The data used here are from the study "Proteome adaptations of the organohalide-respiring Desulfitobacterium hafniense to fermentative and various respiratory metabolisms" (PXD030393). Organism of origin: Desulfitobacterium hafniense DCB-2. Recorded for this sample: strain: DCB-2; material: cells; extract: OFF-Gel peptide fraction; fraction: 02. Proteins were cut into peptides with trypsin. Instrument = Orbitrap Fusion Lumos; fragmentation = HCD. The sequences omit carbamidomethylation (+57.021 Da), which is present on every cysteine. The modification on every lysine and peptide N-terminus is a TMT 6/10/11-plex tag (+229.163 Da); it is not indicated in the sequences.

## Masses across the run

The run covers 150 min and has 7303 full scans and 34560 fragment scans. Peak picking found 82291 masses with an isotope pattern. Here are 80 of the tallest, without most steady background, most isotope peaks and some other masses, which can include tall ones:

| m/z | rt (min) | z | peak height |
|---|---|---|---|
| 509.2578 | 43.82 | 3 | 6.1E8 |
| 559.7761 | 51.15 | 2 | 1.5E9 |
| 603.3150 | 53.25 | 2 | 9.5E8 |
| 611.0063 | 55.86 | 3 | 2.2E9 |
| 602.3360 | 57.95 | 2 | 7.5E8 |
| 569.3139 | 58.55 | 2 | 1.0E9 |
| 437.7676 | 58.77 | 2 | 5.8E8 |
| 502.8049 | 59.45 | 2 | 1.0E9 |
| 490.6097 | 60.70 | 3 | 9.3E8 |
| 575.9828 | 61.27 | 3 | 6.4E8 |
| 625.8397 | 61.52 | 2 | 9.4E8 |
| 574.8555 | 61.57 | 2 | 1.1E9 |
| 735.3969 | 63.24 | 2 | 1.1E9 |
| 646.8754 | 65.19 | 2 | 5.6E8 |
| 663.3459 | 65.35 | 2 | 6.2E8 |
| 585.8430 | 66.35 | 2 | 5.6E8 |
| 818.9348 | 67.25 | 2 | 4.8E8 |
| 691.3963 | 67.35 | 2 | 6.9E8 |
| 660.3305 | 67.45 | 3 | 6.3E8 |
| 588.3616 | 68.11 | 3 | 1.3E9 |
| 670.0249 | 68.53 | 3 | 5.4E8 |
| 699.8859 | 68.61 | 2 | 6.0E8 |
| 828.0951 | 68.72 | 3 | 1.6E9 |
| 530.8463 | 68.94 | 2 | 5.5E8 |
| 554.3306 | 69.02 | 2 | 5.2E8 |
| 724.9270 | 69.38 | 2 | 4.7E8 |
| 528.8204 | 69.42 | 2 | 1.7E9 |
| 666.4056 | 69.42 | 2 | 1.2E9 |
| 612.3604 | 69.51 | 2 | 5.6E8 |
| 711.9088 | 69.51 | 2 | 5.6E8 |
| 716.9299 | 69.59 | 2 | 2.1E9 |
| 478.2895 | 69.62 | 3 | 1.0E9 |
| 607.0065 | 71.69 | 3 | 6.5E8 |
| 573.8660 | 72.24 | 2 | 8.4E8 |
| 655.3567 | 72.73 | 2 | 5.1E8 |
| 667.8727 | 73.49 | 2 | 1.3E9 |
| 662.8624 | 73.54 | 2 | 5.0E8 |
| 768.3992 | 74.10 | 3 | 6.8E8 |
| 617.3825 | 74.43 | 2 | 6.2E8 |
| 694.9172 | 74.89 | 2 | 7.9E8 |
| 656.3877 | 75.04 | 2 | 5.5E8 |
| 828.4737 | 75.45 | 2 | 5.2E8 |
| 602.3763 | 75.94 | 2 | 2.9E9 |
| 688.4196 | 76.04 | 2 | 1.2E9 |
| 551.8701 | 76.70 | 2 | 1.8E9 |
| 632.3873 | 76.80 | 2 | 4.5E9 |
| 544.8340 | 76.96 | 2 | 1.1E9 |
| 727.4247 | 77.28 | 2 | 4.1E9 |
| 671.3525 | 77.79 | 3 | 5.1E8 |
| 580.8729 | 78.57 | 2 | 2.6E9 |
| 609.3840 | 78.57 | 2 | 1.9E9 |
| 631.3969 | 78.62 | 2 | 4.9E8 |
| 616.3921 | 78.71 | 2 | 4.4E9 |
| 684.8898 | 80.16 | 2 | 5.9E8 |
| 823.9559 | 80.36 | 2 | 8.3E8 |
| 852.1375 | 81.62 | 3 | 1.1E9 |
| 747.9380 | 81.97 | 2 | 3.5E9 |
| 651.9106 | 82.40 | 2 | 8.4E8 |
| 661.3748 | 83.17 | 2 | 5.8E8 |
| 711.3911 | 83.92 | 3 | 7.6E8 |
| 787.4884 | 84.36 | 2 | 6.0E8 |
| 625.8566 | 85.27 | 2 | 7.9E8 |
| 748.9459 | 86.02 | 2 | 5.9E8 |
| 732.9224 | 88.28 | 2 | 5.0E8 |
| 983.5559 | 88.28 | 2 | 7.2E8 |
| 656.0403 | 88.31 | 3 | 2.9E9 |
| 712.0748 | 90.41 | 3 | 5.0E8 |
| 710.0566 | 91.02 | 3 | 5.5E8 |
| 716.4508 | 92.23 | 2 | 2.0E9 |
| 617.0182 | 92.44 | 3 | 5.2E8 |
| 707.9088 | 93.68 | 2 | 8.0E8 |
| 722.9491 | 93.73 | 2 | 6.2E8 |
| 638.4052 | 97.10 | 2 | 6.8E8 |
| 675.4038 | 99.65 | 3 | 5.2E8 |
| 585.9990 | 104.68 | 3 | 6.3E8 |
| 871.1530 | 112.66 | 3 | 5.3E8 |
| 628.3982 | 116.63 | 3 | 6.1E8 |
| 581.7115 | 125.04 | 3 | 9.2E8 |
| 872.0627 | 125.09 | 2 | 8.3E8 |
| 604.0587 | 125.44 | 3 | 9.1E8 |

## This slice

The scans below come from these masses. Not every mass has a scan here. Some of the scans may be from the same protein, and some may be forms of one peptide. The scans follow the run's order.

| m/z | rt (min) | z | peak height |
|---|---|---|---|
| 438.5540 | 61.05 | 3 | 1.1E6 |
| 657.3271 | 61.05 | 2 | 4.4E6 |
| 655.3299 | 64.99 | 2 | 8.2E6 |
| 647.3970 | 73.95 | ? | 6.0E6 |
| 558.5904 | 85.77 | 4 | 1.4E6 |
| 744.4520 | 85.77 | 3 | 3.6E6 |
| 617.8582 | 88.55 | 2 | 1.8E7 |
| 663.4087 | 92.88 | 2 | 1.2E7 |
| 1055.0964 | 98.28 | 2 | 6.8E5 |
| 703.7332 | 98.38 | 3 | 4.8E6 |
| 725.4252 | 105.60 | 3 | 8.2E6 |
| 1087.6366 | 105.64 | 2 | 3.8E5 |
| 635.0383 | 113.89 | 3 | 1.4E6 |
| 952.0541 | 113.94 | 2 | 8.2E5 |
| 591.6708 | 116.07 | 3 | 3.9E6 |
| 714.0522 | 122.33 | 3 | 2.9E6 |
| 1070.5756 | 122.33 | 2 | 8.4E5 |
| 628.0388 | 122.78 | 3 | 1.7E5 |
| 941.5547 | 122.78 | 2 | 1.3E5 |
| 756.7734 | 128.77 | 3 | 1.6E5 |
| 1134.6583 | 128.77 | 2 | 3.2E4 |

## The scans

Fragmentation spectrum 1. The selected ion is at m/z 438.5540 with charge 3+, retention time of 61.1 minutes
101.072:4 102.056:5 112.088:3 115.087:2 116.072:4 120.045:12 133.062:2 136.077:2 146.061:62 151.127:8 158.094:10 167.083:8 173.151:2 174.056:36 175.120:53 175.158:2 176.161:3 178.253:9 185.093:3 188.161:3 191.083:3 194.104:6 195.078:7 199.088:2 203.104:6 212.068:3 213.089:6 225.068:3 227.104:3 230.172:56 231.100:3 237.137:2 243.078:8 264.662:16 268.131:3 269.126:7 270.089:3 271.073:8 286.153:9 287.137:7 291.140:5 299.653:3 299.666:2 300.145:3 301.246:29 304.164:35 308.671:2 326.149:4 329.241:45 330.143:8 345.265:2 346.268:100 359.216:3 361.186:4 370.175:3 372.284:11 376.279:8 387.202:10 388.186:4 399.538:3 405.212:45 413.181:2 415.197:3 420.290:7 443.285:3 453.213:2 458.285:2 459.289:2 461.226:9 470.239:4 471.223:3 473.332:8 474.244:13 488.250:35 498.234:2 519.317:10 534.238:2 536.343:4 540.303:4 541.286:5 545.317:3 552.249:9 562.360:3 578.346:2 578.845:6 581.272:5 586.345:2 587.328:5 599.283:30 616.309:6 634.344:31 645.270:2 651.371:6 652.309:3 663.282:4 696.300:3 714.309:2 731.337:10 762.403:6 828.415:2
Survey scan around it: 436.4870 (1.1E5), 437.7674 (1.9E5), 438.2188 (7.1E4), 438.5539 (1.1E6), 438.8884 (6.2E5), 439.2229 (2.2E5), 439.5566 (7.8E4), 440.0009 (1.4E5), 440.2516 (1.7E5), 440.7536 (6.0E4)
First choice: VW[Trp->Kynurenin]DQM[Oxidation]TER
Estimated confidence: fairly confident, 90%
From: Transcriptional regulator, BadM/Rrf2 family (Dhaf_1145, B8G0Y9)
Fragment assignments:
Imm-Q 101.07
Imm-E 102.06
Imm-R-17 112.09
y1-17 158.09
y1 175.12
y3-18^2 194.10
cleaved tag 230.17
y2-18 286.15
y2-17 287.14
a1 301.25
y2 304.16
b1 329.24
y3-18 387.20
y3-17 388.19
y3 405.21
y4-64 488.25
b2 519.32
y4-18 534.24
y4 552.25
y5-64 616.31
b3 634.34
y5-17 663.28
y6-64 731.34
b4 762.40

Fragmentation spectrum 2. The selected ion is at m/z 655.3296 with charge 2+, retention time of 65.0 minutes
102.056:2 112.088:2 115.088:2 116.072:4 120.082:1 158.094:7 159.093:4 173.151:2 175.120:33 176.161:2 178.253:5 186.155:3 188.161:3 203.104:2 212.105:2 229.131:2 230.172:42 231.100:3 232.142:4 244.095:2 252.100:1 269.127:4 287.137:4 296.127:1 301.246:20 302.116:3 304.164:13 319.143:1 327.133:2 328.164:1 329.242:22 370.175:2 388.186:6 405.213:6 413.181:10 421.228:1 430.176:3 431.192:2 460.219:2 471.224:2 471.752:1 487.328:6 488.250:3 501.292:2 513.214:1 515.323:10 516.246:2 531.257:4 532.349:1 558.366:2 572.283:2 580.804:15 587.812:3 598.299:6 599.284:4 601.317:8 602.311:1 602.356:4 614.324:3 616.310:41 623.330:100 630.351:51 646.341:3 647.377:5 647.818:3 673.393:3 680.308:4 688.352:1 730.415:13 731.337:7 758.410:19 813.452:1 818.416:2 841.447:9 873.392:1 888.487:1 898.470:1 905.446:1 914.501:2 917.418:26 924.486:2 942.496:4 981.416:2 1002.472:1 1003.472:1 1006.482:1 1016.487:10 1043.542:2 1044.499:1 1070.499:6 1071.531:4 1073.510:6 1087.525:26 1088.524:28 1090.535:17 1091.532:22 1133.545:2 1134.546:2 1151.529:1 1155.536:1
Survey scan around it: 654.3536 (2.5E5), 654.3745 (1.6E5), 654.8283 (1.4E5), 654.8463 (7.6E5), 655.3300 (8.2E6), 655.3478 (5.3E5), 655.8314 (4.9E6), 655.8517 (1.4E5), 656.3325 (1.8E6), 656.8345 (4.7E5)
Compared with scan 1, this peptide measures about 4.00 Da lighter. Shared peaks include that scan's b1, y1, y2 and y3. Moved by the same mass: scan 1's b2 to 515.32, b3 to 630.35, b4 to 758.41.
First choice: VWDQM[Oxidation]TER
Estimated confidence: confident, 99%
From: Transcriptional regulator, BadM/Rrf2 family (Dhaf_1145, B8G0Y9)
Fragment assignments:
Imm-E 102.06
Imm-R-17 112.09
y1-17 158.09
Imm-W 159.09
y1 175.12
cleaved tag 230.17
y2-17 287.14
a1 301.25
y2 304.16
b1 329.24
y3-17 388.19
y3 405.21
internal WDQ 430.18
a2 487.33
y4-64 488.25
b2 515.32
a3 602.36
y5-64 616.31
parent-64^2 623.33
b3 630.35
y5 680.31
a4 730.42
y6-64 731.34
b4 758.41
b5-64 841.45
b5 905.45
y7-64 917.42
b6-64 942.50
y7 981.42

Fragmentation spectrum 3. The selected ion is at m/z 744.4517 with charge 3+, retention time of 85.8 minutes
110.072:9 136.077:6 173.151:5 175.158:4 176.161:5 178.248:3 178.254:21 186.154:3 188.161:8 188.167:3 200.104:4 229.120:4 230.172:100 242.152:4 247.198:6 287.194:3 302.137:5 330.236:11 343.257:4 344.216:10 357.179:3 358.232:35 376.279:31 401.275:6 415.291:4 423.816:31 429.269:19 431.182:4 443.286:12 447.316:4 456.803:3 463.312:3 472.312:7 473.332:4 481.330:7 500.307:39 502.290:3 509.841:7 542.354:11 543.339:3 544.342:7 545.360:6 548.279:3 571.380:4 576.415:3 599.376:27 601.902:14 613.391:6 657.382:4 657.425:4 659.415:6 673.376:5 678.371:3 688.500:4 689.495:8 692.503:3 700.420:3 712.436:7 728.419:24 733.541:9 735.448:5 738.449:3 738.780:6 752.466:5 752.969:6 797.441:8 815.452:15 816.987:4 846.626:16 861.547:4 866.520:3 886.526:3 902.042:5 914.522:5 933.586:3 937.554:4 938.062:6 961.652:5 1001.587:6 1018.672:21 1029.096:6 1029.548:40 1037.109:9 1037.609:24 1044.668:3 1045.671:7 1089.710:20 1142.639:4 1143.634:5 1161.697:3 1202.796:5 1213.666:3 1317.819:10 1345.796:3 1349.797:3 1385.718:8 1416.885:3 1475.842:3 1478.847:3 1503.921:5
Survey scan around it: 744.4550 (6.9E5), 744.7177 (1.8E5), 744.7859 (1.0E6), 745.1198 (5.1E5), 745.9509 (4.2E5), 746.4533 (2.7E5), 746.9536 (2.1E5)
First choice: QAAVESVDLAGDIKK
Estimated confidence: confident, 99%
From: Alkyl hydroperoxide reductase F subunit (Dhaf_0477, B8FTZ5)
Fragment assignments:
internal VE 229.12
cleaved tag 230.17
internal AAV 242.15
internal SVD 302.14
a1 330.24
internal DLAG 357.18
b1 358.23
y1 376.28
a2 401.28
y3^2 423.82
b2 429.27
internal ESVD 431.18
a3 472.31
y4^2 481.33
b3 500.31
y5^2 509.84
y6^2 545.36
a4 571.38
b4 599.38
y7^2 601.90
y8^2 659.42
a5 700.42
b5 728.42
y2 733.54
parent-18^3 738.45
parent-17^3 738.78
y10^2 752.47
y10^2+i 752.97
b6-18 797.44
b6 815.45
y11^2 816.99
y3 846.63
y12^2 866.52
a7 886.53
y13^2 902.04
b7 914.52
y14^2 937.55
y14^2+i 938.06
y4 961.65
y5 1018.67
b8 1029.55
y6 1089.71
b9 1142.64
b9+i 1143.63
y7 1202.80
b10 1213.67
y8 1317.82
b12 1385.72
y9 1416.89
y10 1503.92

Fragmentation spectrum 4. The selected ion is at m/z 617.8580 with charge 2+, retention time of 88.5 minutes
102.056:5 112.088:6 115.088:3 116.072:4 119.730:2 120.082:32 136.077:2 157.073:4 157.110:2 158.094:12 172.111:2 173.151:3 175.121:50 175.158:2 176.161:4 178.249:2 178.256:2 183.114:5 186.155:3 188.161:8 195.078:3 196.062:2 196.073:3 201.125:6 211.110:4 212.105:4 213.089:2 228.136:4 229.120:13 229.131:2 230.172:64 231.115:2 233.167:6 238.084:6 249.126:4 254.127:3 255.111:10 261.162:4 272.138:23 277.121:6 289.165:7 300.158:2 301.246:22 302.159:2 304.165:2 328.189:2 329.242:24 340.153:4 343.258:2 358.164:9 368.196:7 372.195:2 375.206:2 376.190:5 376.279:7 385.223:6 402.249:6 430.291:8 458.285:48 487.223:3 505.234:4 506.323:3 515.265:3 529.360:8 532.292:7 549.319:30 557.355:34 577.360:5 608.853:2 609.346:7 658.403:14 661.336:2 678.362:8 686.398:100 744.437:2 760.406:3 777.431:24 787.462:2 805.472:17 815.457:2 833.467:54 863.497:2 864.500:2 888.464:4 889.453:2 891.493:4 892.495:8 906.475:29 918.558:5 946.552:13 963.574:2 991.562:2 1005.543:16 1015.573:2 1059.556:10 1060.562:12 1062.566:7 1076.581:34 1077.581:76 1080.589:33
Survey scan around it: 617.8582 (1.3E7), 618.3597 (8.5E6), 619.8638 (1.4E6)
First choice: VEVEFLNR
Estimated confidence: confident, 99%
From: Alkyl hydroperoxide reductase F subunit (Dhaf_0477, B8FTZ5)
Fragment assignments:
Imm-E 102.06
Imm-R-17 112.09
Imm-F 120.08
y1-18 157.11
y1-17 158.09
y1 175.12
internal EV-28 201.13
internal EV-18 211.11
internal LN 228.14
internal EV 229.12
cleaved tag 230.17
internal FL-28 233.17
internal EF-28 249.13
internal FL 261.16
y2-17 272.14
internal EF 277.12
y2 289.17
a1 301.25
b1 329.24
internal EVE-18 340.15
internal EVE 358.16
internal FLN 375.21
internal VEF 376.19
y3-17 385.22
y3 402.25
a2 430.29
b2 458.29
internal EVEF 505.23
a3 529.36
y4-17 532.29
y4 549.32
b3 557.36
parent-18^2 608.85
parent-17^2 609.35
a4 658.40
y5-17 661.34
y5 678.36
b4 686.40
y6-17 760.41
y6 777.43
a5 805.47
b5-18 815.46
b5 833.47
y7-18 888.46
y7-17 889.45
y7 906.48
a6 918.56
b6 946.55

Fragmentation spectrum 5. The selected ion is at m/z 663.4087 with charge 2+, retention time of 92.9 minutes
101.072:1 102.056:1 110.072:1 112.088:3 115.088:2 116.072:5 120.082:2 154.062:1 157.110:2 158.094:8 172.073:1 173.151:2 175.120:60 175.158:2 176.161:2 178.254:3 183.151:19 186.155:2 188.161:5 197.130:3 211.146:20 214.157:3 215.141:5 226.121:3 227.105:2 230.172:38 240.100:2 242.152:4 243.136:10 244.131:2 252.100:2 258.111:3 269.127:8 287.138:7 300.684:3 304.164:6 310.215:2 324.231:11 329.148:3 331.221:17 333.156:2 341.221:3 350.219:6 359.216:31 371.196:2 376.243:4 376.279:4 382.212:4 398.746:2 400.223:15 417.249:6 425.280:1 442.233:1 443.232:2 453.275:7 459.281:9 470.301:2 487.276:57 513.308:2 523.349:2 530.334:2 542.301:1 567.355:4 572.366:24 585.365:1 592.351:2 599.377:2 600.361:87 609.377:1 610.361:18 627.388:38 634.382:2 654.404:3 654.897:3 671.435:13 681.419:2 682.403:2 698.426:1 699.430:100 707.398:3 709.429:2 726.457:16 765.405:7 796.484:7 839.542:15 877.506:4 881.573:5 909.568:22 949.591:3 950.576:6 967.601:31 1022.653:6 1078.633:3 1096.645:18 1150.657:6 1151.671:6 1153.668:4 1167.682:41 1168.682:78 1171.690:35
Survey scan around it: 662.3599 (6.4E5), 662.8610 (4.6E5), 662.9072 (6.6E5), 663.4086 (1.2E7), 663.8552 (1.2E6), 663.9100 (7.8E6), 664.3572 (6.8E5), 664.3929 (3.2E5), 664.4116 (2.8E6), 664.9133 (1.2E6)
First choice: EQLVPILER
Estimated confidence: confident, 99%
From: Alkyl hydroperoxide reductase F subunit (Dhaf_0477, B8FTZ5)
Fragment assignments:
Imm-Q 101.07
Imm-E 102.06
Imm-R-17 112.09
y1-18 157.11
y1-17 158.09
y1 175.12
internal PI-28 183.15
internal VP 197.13
internal PI 211.15
internal QL-28 214.16
internal LE-28 215.14
cleaved tag 230.17
internal QL 242.15
internal LE 243.14
y2-17 287.14
y2 304.16
internal LVP 310.22
internal PIL 324.23
a1 331.22
internal QLV 341.22
b1 359.22
y3-17 400.22
y3 417.25
internal PILE 453.28
a2 459.28
b2 487.28
y4-17 513.31
y4 530.33
a3 572.37
b3 600.36
y5-18 609.38
y5-17 610.36
y5 627.39
parent-18^2 654.40
parent-17^2 654.90
a4 671.44
b4-18 681.42
b4-17 682.40
b4 699.43
y6-17 709.43
y6 726.46
b5 796.48
y7 839.54
a6 881.57
b6 909.57
y8-18 949.59
y8-17 950.58
y8 967.60
b7 1022.65

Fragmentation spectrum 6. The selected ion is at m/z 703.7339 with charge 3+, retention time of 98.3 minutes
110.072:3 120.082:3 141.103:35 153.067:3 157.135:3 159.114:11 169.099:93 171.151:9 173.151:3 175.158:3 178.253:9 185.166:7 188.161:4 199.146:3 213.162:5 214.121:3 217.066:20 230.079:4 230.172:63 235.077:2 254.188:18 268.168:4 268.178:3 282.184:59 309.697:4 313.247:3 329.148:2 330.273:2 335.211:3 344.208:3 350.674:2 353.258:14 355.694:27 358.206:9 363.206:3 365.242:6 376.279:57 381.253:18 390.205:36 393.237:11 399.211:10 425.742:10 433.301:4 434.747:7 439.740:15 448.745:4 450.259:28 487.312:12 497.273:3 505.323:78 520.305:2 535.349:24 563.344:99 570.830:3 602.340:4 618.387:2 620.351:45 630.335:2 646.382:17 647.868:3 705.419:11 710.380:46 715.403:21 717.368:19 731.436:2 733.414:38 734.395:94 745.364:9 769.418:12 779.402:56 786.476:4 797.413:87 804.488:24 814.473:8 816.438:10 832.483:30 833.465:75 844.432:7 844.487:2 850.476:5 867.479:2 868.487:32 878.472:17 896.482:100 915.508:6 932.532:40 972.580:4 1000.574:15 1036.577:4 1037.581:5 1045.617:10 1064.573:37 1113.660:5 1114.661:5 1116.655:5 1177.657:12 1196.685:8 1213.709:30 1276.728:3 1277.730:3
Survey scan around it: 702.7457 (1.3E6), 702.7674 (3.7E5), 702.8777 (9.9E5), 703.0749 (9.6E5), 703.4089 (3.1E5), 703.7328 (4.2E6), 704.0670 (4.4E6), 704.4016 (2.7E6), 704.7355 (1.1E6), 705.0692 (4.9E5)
First choice: YGIM[Oxidation]SVPAIVVNDEK
Estimated confidence: confident, 99%
From: Alkyl hydroperoxide reductase F subunit (Dhaf_0477, B8FTZ5)
Fragment assignments:
internal PA-28 141.10
internal PA 169.10
internal VV-28 171.15
internal IV-28 185.17
internal VV 199.15
internal IV 213.16
internal VN 214.12
internal M[Oxidation]S-18 217.07
internal ND 230.08
cleaved tag 230.17
internal M[Oxidation]S 235.08
internal VPA 268.17
internal PAI 282.18
internal VND 329.15
a1 365.24
y1 376.28
internal VPAI 381.25
b1 393.24
b2 450.26
y2-18 487.31
y2 505.32
a3 535.35
b3 563.34
y3-18 602.34
y3 620.35
b4-64 646.38
b4 710.38
y4-17 717.37
b5-64 733.41
y4 734.40
a5 769.42
b5-18 779.40
b5 797.41
y5-17 816.44
b6-64 832.48
y5 833.47
y14-17^2 850.48
a6 868.49
b6-18 878.47
b6 896.48
y6-17 915.51
y6 932.53
b8-64 1000.57
a8 1036.58
a8+i 1037.58
y7 1045.62
b8 1064.57
b9-64 1113.66
b9-64+i 1114.66
y8 1116.66
b9 1177.66
y9-17 1196.69
y9 1213.71
b10 1276.73
b10+i 1277.73

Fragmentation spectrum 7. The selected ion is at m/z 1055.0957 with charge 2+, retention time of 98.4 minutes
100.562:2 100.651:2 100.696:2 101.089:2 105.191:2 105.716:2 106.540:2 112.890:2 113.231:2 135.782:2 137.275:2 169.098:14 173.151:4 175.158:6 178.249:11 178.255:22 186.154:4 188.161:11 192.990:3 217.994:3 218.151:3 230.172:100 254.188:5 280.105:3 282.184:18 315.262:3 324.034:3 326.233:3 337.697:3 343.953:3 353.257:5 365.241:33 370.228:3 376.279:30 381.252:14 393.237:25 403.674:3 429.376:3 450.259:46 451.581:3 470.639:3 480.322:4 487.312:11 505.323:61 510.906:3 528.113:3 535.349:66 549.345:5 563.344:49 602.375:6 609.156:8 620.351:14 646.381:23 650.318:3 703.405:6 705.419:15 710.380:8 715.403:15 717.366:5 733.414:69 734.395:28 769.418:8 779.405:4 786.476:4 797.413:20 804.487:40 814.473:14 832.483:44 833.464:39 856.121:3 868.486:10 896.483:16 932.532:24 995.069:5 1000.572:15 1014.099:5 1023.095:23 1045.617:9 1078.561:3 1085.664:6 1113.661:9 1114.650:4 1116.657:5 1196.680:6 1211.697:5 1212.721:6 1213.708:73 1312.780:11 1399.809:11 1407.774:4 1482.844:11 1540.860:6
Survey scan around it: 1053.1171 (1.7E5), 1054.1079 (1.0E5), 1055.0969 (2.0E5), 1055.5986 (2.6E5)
Same neutral mass as scan 6, in a different charge state and at about the same time. The peaks in common include scan 6's y2, y3, y4, y5, y6, y7, y8 and y9.
First choice: YGIM[Oxidation]SVPAIVVNDEK
Estimated confidence: confident, 99%
From: Alkyl hydroperoxide reductase F subunit (Dhaf_0477, B8FTZ5)
Fragment assignments:
internal PA 169.10
cleaved tag 230.17
internal PAI 282.18
a1 365.24
y1 376.28
internal VPAI 381.25
b1 393.24
b2 450.26
internal PAIVV 480.32
y2-18 487.31
y2 505.32
a3 535.35
b3 563.34
y3 620.35
b4-64 646.38
b4 710.38
y4-17 717.37
b5-64 733.41
y4 734.40
a5 769.42
b5-18 779.41
b5 797.41
b6-64 832.48
y5 833.46
a6 868.49
b6 896.48
y6 932.53
b8-64 1000.57
parent-64^2 1023.10
y7 1045.62
b9-64 1113.66
y8 1116.66
y9-17 1196.68
y9 1213.71
y10 1312.78
y11 1399.81
y12-64 1482.84

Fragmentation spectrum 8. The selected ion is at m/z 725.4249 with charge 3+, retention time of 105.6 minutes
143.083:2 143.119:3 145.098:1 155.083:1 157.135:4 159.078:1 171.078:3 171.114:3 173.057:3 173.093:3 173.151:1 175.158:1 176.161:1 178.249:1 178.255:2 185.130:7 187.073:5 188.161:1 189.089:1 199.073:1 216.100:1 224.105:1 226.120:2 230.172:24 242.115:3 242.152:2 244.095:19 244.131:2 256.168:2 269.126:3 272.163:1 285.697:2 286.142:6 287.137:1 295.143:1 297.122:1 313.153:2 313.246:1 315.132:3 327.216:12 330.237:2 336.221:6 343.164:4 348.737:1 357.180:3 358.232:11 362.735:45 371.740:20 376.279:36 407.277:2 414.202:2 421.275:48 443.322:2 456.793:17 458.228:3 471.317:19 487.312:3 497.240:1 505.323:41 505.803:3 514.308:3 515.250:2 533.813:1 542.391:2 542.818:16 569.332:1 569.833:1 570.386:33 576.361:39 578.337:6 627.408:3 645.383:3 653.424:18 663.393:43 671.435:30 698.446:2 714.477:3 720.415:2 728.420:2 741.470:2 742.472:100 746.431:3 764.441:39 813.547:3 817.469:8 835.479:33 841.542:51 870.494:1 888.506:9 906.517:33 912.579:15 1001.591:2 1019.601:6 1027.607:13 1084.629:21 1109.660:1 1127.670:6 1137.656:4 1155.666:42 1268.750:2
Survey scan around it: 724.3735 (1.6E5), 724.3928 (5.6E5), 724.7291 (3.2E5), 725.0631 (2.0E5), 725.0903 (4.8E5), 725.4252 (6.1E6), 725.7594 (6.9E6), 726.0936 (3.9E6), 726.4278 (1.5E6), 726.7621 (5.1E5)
First choice: QLVTAVADGAIAATSAEK
Estimated confidence: confident, 99%
From: Alkyl hydroperoxide reductase F subunit (Dhaf_0477, B8FTZ5)
Fragment assignments:
internal AA 143.08
internal AV-28 143.12
internal TA-28 145.10
internal TA-18 155.08
internal AI-28 157.14
internal SA 159.08
internal TS-18 171.08
internal AV 171.11
internal DG 173.06
internal TA 173.09
internal AI 185.13
internal AD 187.07
internal TS 189.09
internal AAT-18 226.12
cleaved tag 230.17
internal AVA 242.15
internal ADG 244.10
internal AAT 244.13
internal AIA 256.17
internal VTA 272.16
internal VAD 286.14
internal ADGA 315.13
a1 330.24
internal VADG 343.16
internal AVAD 357.18
b1 358.23
y1 376.28
a2 443.32
b2 471.32
y2-18 487.31
y2 505.32
a3 542.39
b3 570.39
y3 576.36
y4-18 645.38
b4-18 653.42
y4 663.39
b4 671.44
a5 714.48
b5 742.47
y5-18 746.43
y5 764.44
a6 813.55
y6-18 817.47
y6 835.48
b6 841.54
y7-18 888.51
y7 906.52
b7 912.58
y8-18 1001.59
y8 1019.60
b8 1027.61
b9 1084.63
a10 1127.67
b10-18 1137.66
b10 1155.67
b11 1268.75

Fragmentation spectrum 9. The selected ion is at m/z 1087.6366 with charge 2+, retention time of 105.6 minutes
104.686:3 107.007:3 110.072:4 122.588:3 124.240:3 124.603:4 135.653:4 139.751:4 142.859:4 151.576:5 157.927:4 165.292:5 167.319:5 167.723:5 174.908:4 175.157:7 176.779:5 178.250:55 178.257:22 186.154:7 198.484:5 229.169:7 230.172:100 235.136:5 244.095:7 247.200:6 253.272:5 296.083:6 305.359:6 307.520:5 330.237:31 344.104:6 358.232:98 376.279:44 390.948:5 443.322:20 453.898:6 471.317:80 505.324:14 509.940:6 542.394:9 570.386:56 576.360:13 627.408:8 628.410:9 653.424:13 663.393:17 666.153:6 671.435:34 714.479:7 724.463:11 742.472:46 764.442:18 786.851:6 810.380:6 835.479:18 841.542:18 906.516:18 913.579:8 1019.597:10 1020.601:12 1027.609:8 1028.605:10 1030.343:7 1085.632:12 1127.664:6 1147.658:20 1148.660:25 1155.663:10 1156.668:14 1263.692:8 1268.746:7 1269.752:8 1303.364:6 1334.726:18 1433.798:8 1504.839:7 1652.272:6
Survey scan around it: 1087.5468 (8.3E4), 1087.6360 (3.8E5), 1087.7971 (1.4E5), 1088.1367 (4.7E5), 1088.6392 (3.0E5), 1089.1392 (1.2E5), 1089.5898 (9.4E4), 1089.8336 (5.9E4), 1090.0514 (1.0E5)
The same neutral mass as scan 8, at another charge and at about the same time. The peaks in common include scan 8's y1, y2, y3, y4, y5, y6, y7 and y8.
First choice: QLVTAVADGAIAATSAEK
Estimated confidence: confident, 99%
From: Alkyl hydroperoxide reductase F subunit (Dhaf_0477, B8FTZ5)
Fragment assignments:
cleaved tag 230.17
internal ADG 244.10
a1 330.24
b1 358.23
y1 376.28
a2 443.32
b2 471.32
y2 505.32
a3 542.39
b3 570.39
y3 576.36
b4-18 653.42
y4 663.39
b4 671.44
a5 714.48
b5-18 724.46
b5 742.47
y5 764.44
y6 835.48
b6 841.54
y7 906.52
y8 1019.60
y8+i 1020.60
b8 1027.61
b8+i 1028.61
y10 1147.66
y10+i 1148.66
b10 1155.66
b10+i 1156.67
b11 1268.75
b11+i 1269.75

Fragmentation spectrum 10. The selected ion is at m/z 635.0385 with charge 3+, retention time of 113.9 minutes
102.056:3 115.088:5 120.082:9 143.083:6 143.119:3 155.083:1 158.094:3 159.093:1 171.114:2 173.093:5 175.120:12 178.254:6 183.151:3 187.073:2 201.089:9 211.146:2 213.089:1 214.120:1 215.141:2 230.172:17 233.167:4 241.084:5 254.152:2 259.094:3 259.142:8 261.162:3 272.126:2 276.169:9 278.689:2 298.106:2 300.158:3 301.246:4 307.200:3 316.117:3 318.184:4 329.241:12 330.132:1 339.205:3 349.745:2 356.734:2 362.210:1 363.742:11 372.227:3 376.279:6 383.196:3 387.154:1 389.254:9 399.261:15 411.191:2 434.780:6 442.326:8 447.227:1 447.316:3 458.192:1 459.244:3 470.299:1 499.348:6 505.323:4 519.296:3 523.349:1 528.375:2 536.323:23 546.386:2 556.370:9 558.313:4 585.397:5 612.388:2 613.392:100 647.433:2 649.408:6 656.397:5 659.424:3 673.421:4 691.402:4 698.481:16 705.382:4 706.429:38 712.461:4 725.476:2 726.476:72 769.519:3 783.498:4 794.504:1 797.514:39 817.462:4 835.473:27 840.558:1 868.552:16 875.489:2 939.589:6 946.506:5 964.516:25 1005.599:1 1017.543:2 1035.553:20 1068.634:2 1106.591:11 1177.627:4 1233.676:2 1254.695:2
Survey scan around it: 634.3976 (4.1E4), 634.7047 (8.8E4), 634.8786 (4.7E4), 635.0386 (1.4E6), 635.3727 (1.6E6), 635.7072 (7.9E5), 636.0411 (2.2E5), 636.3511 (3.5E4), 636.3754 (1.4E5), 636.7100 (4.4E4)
First choice: VIGGGLAAAEEGIFLTR
Estimated confidence: confident, 99%
From: Alkyl hydroperoxide reductase F subunit (Dhaf_0477, B8FTZ5)
Fragment assignments:
Imm-E 102.06
internal AA-28 115.09
Imm-F 120.08
internal AA 143.08
internal IG-28 143.12
y1-17 158.09
internal IG 171.11
internal AE-28 173.09
y1 175.12
internal EG 187.07
internal AE 201.09
internal AAA 214.12
internal LT 215.14
cleaved tag 230.17
internal IF-28 233.17
internal EE-18 241.08
internal EE 259.09
y2-17 259.14
internal IF 261.16
internal AAE 272.13
y2 276.17
internal EEG-18 298.11
internal EGI 300.16
a1 301.25
internal EEG 316.12
internal GIF 318.18
b1 329.24
internal AEE 330.13
internal FLT 362.21
y3-17 372.23
internal AEEG 387.15
y3 389.25
b2 442.33
internal EGIF 447.23
b3 499.35
y4-17 519.30
a4 528.38
y4 536.32
b4 556.37
a5 585.40
b5 613.39
y5 649.41
a6 698.48
y6 706.43
b6 726.48
a7 769.52
b7 797.51
y7-18 817.46
y7 835.47
a8 840.56
b8 868.55
b9 939.59
y8-18 946.51
y8 964.52
y9-18 1017.54
y9 1035.55
b10 1068.63
y10 1106.59
y11 1177.63
b12 1254.70

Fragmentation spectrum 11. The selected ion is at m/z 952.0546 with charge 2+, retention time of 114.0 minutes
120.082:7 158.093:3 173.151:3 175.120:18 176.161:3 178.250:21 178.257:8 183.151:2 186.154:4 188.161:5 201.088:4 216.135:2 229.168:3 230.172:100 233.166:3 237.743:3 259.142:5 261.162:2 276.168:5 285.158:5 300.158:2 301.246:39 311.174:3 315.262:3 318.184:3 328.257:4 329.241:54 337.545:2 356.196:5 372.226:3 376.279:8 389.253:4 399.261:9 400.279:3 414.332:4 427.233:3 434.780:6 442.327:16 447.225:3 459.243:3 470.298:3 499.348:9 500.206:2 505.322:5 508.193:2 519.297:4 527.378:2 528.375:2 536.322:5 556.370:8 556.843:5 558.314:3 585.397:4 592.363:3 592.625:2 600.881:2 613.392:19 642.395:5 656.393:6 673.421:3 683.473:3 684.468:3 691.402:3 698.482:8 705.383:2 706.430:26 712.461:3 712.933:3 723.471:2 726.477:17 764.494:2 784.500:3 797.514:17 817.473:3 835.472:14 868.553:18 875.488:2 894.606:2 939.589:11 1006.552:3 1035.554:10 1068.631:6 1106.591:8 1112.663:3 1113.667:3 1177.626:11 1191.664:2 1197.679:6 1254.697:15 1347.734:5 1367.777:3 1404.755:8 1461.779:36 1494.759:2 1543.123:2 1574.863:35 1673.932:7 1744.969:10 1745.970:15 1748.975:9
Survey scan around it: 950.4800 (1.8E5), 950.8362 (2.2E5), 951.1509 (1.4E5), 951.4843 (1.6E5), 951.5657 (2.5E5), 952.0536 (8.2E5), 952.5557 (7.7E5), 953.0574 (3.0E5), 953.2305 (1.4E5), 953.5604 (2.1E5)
Same neutral mass as scan 10, in a different charge state and at about the same time. The peaks in common include scan 10's y2, y3, y4, y6, y7, y9, y10 and y11.
First choice: VIGGGLAAAEEGIFLTR
Estimated confidence: confident, 99%
From: Alkyl hydroperoxide reductase F subunit (Dhaf_0477, B8FTZ5)
Fragment assignments:
Imm-F 120.08
y1-17 158.09
y1 175.12
internal AE 201.09
cleaved tag 230.17
internal IF-28 233.17
y2-17 259.14
internal IF 261.16
y2 276.17
internal IGGG 285.16
internal EGI 300.16
a1 301.25
internal GIF 318.18
b1 329.24
y3-17 372.23
y3 389.25
a2 414.33
b2 442.33
internal EGIF 447.23
b3 499.35
y4-17 519.30
a4 528.38
y4 536.32
b4 556.37
a5 585.40
b5 613.39
a6 698.48
y6 706.43
b6 726.48
b7 797.51
y7 835.47
b8 868.55
b9 939.59
y9 1035.55
b10 1068.63
y10 1106.59
y11 1177.63
b11 1197.68
b12 1254.70
y13 1347.73
b13 1367.78
y14 1404.76
y15 1461.78
y16 1574.86

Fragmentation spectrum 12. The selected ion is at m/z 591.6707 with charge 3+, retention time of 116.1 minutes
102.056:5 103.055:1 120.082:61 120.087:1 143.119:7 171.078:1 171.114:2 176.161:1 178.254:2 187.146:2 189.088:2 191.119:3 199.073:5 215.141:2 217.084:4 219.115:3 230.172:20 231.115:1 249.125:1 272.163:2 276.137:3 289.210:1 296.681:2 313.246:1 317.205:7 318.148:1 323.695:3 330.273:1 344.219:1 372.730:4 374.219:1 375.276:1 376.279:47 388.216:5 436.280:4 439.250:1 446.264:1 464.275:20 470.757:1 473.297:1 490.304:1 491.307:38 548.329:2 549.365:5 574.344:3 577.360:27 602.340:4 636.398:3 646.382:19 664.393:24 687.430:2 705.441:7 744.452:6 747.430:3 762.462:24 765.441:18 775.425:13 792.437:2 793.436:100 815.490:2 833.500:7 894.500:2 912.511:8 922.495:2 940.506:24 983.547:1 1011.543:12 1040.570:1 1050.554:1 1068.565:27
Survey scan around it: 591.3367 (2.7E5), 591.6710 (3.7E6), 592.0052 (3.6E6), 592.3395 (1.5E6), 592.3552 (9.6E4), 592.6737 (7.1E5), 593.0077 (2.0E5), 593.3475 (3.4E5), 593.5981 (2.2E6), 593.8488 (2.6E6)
First choice: SFLSEFAGLTDK
Estimated confidence: confident, 99%
From: Alkyl hydroperoxide reductase F subunit (Dhaf_0477, B8FTZ5)
Fragment assignments:
Imm-E 102.06
Imm-F 120.08
internal GL-28 143.12
internal GL 171.11
internal LT-28 187.15
internal SE-28 189.09
internal FA-28 191.12
internal SE-18 199.07
internal LT 215.14
internal SE 217.08
internal FA 219.12
cleaved tag 230.17
internal GLT 272.16
internal FAG 276.14
a1 289.21
y3^2 296.68
b1 317.21
y4-18^2 344.22
y5-18^2 372.73
y1 376.28
a2 436.28
b2-18 446.26
b2 464.28
y2-18 473.30
y2 491.31
a3 549.37
y3-18 574.34
b3 577.36
a4 636.40
b4-18 646.38
b4 664.39
y4-18 687.43
y4 705.44
y5-18 744.45
y5 762.46
a5 765.44
b5-18 775.43
b5 793.44
y6-18 815.49
y6 833.50
a6 912.51
b6-18 922.50
b6 940.51
a7 983.55
b7 1011.54
a8 1040.57
b8-18 1050.55
b8 1068.57

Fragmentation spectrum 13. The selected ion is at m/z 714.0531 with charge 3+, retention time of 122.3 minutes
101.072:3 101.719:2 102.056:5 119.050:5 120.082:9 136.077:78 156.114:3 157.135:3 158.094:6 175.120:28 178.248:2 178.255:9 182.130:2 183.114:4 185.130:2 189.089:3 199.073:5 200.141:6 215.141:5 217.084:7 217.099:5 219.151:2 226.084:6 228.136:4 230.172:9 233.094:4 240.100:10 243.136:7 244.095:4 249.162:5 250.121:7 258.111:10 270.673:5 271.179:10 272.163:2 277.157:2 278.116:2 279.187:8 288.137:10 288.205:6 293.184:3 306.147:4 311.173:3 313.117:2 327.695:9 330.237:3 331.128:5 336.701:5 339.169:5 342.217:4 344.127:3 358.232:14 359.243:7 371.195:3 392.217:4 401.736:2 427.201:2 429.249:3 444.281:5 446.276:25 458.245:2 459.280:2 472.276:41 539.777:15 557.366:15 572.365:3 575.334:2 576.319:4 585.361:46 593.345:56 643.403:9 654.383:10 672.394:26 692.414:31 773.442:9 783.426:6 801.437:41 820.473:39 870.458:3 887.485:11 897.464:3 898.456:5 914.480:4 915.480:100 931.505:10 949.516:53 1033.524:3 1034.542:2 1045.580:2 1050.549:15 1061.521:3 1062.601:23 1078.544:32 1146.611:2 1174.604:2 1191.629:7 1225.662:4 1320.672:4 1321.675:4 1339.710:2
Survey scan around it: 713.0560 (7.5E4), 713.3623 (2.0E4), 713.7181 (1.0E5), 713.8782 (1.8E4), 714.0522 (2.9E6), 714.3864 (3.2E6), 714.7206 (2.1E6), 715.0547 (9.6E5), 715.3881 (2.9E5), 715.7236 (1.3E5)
First choice: QNISENYLEQVFSALR
Estimated confidence: confident, 99%
From: Transcriptional regulator, BadM/Rrf2 family (Dhaf_1145, B8G0Y9)
Fragment assignments:
Imm-Q 101.07
Imm-E 102.06
Imm-F 120.08
Imm-Y 136.08
internal AL-28 157.14
y1-17 158.09
y1 175.12
internal AL 185.13
internal SE-28 189.09
internal SE-18 199.07
internal NI-28 200.14
internal LE-28 215.14
internal SE 217.08
internal EN-18 226.08
internal NI 228.14
cleaved tag 230.17
internal EQ-18 240.10
internal LE 243.14
internal EN 244.10
internal YL-28 249.16
internal NY-28 250.12
internal EQ 258.11
y2-17 271.18
internal SAL 272.16
internal YL 277.16
internal NY 278.12
internal FSA-18 288.14
y2 288.21
internal FSA 306.15
internal SEN-18 313.12
a1 330.24
internal SEN 331.13
y3-17 342.22
b1 358.23
y3 359.24
internal LEQ 371.20
y7-18^2 401.74
y4-17 429.25
a2 444.28
y4 446.28
b2 472.28
a3 557.37
y5-18 575.33
y5-17 576.32
b3 585.36
y5 593.35
b4-18 654.38
b4 672.39
y6 692.41
a5 773.44
b5-18 783.43
b5 801.44
y7 820.47
a6 887.49
b6-18 897.46
b6-17 898.46
b6 915.48
y8-18 931.51
y8 949.52
y9-17 1045.58
a7 1050.55
b7-17 1061.52
y9 1062.60
b7 1078.54
b8-17 1174.60
b8 1191.63
y10 1225.66
b9 1320.67
b9+i 1321.68
y11 1339.71

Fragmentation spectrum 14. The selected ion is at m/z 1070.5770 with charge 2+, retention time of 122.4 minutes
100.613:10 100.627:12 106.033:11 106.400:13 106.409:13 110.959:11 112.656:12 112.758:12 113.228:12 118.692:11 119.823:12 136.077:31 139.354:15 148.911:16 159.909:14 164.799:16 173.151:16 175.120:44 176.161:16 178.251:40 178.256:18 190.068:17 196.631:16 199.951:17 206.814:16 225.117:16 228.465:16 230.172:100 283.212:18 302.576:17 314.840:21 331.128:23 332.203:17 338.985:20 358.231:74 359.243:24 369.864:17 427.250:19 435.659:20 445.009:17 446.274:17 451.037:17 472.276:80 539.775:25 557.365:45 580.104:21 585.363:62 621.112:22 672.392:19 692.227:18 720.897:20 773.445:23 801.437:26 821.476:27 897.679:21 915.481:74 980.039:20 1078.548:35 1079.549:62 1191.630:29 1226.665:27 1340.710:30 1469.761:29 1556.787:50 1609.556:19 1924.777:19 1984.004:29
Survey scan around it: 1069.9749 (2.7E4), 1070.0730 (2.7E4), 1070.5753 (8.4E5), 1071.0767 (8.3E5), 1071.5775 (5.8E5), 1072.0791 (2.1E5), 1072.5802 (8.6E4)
The same neutral mass as scan 13, at another charge and at about the same time. Recurring here: scan 13's b4, b5, b6, b7, b8, y1, y3 and y4.
First choice: QNISENYLEQVFSALR
Estimated confidence: confident, 99%
From: Transcriptional regulator, BadM/Rrf2 family (Dhaf_1145, B8G0Y9)
Fragment assignments:
Imm-Y 136.08
y1 175.12
cleaved tag 230.17
internal SEN 331.13
b1 358.23
y3 359.24
y4 446.27
b2 472.28
a3 557.37
b3 585.36
b4 672.39
a5 773.45
b5 801.44
b6 915.48
b7 1078.55
b8 1191.63

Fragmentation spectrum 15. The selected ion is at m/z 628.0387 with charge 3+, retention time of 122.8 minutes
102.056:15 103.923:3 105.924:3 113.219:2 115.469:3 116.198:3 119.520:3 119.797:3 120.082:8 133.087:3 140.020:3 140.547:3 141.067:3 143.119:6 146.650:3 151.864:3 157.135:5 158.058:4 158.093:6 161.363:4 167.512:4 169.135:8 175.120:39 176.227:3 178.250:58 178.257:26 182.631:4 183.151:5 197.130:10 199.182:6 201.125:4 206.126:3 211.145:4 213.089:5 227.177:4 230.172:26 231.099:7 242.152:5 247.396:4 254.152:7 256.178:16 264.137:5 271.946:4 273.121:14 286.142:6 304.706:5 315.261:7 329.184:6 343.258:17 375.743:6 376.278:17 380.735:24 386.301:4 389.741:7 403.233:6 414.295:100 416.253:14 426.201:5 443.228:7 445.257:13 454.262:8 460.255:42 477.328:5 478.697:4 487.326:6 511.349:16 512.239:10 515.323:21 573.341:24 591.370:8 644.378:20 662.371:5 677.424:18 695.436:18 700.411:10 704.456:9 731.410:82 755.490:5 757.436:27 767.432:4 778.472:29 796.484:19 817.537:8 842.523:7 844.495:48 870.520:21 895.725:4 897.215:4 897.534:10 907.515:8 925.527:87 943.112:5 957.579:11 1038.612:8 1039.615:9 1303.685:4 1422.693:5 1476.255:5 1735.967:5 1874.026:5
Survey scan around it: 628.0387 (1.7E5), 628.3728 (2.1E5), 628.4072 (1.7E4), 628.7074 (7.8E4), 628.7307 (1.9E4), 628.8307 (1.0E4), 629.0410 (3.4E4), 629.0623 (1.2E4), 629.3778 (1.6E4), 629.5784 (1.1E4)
First choice: LAPPSTEILSALGLDR
Estimated confidence: confident, 99%
From: Periplasmic binding protein (Dhaf_3249, B8G1L5)
Fragment assignments:
Imm-E 102.06
y1-17 158.09
y1 175.12
internal IL-28 199.18
internal LS 201.13
internal TE-18 213.09
internal IL 227.18
cleaved tag 230.17
internal TE 231.10
internal ALG 242.15
y2-17 273.12
internal PST 286.14
a1 315.26
internal SALG 329.18
b1 343.26
a2 386.30
y3 403.23
b2 414.30
y4-17 443.23
y4 460.26
b3 511.35
internal PPSTE 512.24
y5 573.34
y6 644.38
b5-18 677.42
b5 695.44
y7 731.41
b6-18 778.47
b6 796.48
y8 844.50
a7 897.53
b7-18 907.52
b7 925.53
y9 957.58
b8 1038.61
b8+i 1039.62

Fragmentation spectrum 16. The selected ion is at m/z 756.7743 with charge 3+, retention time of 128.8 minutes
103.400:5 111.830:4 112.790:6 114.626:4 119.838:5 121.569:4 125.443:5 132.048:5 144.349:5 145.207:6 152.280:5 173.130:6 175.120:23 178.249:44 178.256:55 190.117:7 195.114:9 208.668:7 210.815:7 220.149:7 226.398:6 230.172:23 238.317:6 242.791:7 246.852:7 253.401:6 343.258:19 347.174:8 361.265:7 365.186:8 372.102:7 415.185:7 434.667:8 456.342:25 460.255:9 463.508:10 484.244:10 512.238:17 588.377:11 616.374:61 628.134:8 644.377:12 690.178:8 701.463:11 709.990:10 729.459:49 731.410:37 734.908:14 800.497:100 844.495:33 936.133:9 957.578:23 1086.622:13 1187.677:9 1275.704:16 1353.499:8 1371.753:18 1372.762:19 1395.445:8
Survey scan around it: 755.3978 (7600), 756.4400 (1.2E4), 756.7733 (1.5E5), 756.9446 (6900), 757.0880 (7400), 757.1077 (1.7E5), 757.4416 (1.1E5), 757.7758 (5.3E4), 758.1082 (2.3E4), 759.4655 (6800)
Relative to scan 15, the neutral mass is about 386.21 Da heavier. Shared peaks include that scan's b1, y1, y4, y6, y7, y8 and y9. Moved by the same mass: scan 15's b2 to 800.50 (b5 here).
First choice: IICLAPPSTEILSALGLDR
Estimated confidence: confident, 99%
From: Periplasmic binding protein (Dhaf_3249, B8G1L5)
Fragment assignments:
y1 175.12
internal PP 195.11
cleaved tag 230.17
b1 343.26
internal PSTE 415.19
b2 456.34
y4 460.26
internal PPSTE 512.24
a3 588.38
b3 616.37
y6 644.38
a4 701.46
b4 729.46
y7 731.41
y14^2 734.91
b5 800.50
y8 844.50
y9 957.58
y10 1086.62
y11 1187.68
y13 1371.75
y13+i 1372.76

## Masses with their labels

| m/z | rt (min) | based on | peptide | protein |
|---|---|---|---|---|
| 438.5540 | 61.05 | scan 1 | VW[Trp->Kynurenin]DQM[Oxidation]TER | Transcriptional regulator, BadM/Rrf2 family (B8G0Y9) |
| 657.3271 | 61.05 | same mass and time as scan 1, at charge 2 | VW[Trp->Kynurenin]DQM[Oxidation]TER | Transcriptional regulator, BadM/Rrf2 family (B8G0Y9) |
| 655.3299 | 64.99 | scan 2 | VWDQM[Oxidation]TER | Transcriptional regulator, BadM/Rrf2 family (B8G0Y9) |
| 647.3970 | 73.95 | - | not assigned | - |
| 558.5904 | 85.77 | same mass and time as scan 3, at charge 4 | QAAVESVDLAGDIKK | Alkyl hydroperoxide reductase F subunit (B8FTZ5) |
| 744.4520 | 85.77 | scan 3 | QAAVESVDLAGDIKK | Alkyl hydroperoxide reductase F subunit (B8FTZ5) |
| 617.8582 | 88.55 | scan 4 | VEVEFLNR | Alkyl hydroperoxide reductase F subunit (B8FTZ5) |
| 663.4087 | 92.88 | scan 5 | EQLVPILER | Alkyl hydroperoxide reductase F subunit (B8FTZ5) |
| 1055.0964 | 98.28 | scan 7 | YGIM[Oxidation]SVPAIVVNDEK | Alkyl hydroperoxide reductase F subunit (B8FTZ5) |
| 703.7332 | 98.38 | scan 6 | YGIM[Oxidation]SVPAIVVNDEK | Alkyl hydroperoxide reductase F subunit (B8FTZ5) |
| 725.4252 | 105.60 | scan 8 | QLVTAVADGAIAATSAEK | Alkyl hydroperoxide reductase F subunit (B8FTZ5) |
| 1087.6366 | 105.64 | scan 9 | QLVTAVADGAIAATSAEK | Alkyl hydroperoxide reductase F subunit (B8FTZ5) |
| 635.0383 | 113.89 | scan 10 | VIGGGLAAAEEGIFLTR | Alkyl hydroperoxide reductase F subunit (B8FTZ5) |
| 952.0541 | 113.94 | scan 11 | VIGGGLAAAEEGIFLTR | Alkyl hydroperoxide reductase F subunit (B8FTZ5) |
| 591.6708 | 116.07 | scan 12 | SFLSEFAGLTDK | Alkyl hydroperoxide reductase F subunit (B8FTZ5) |
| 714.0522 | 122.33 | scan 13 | QNISENYLEQVFSALR | Transcriptional regulator, BadM/Rrf2 family (B8G0Y9) |
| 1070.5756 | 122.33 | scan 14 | QNISENYLEQVFSALR | Transcriptional regulator, BadM/Rrf2 family (B8G0Y9) |
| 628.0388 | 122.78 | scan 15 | LAPPSTEILSALGLDR | Periplasmic binding protein (B8G1L5) |
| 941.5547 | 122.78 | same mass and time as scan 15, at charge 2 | LAPPSTEILSALGLDR | Periplasmic binding protein (B8G1L5) |
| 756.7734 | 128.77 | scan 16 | IICLAPPSTEILSALGLDR | Periplasmic binding protein (B8G1L5) |
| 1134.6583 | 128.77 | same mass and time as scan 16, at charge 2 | IICLAPPSTEILSALGLDR | Periplasmic binding protein (B8G1L5) |

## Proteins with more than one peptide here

- Scans 1, 2, 13 and 14: 2 peptides of Transcriptional regulator, BadM/Rrf2 family (Dhaf_1145, B8G0Y9). These scans cover residues 35-50 and 110-117 of its 147 residues.
- Scans 3, 4, 5, 6, 7, 8, 9, 10, 11 and 12: 7 peptides of Alkyl hydroperoxide reductase F subunit (Dhaf_0477, B8FTZ5). These scans cover residues 79-93, 148-164, 289-306, 354-362, 385-404 and 524-538 of its 555 residues.
- Scans 15 and 16: 2 peptides of Periplasmic binding protein (Dhaf_3249, B8G1L5). These scans cover residues 70-88 of its 322 residues.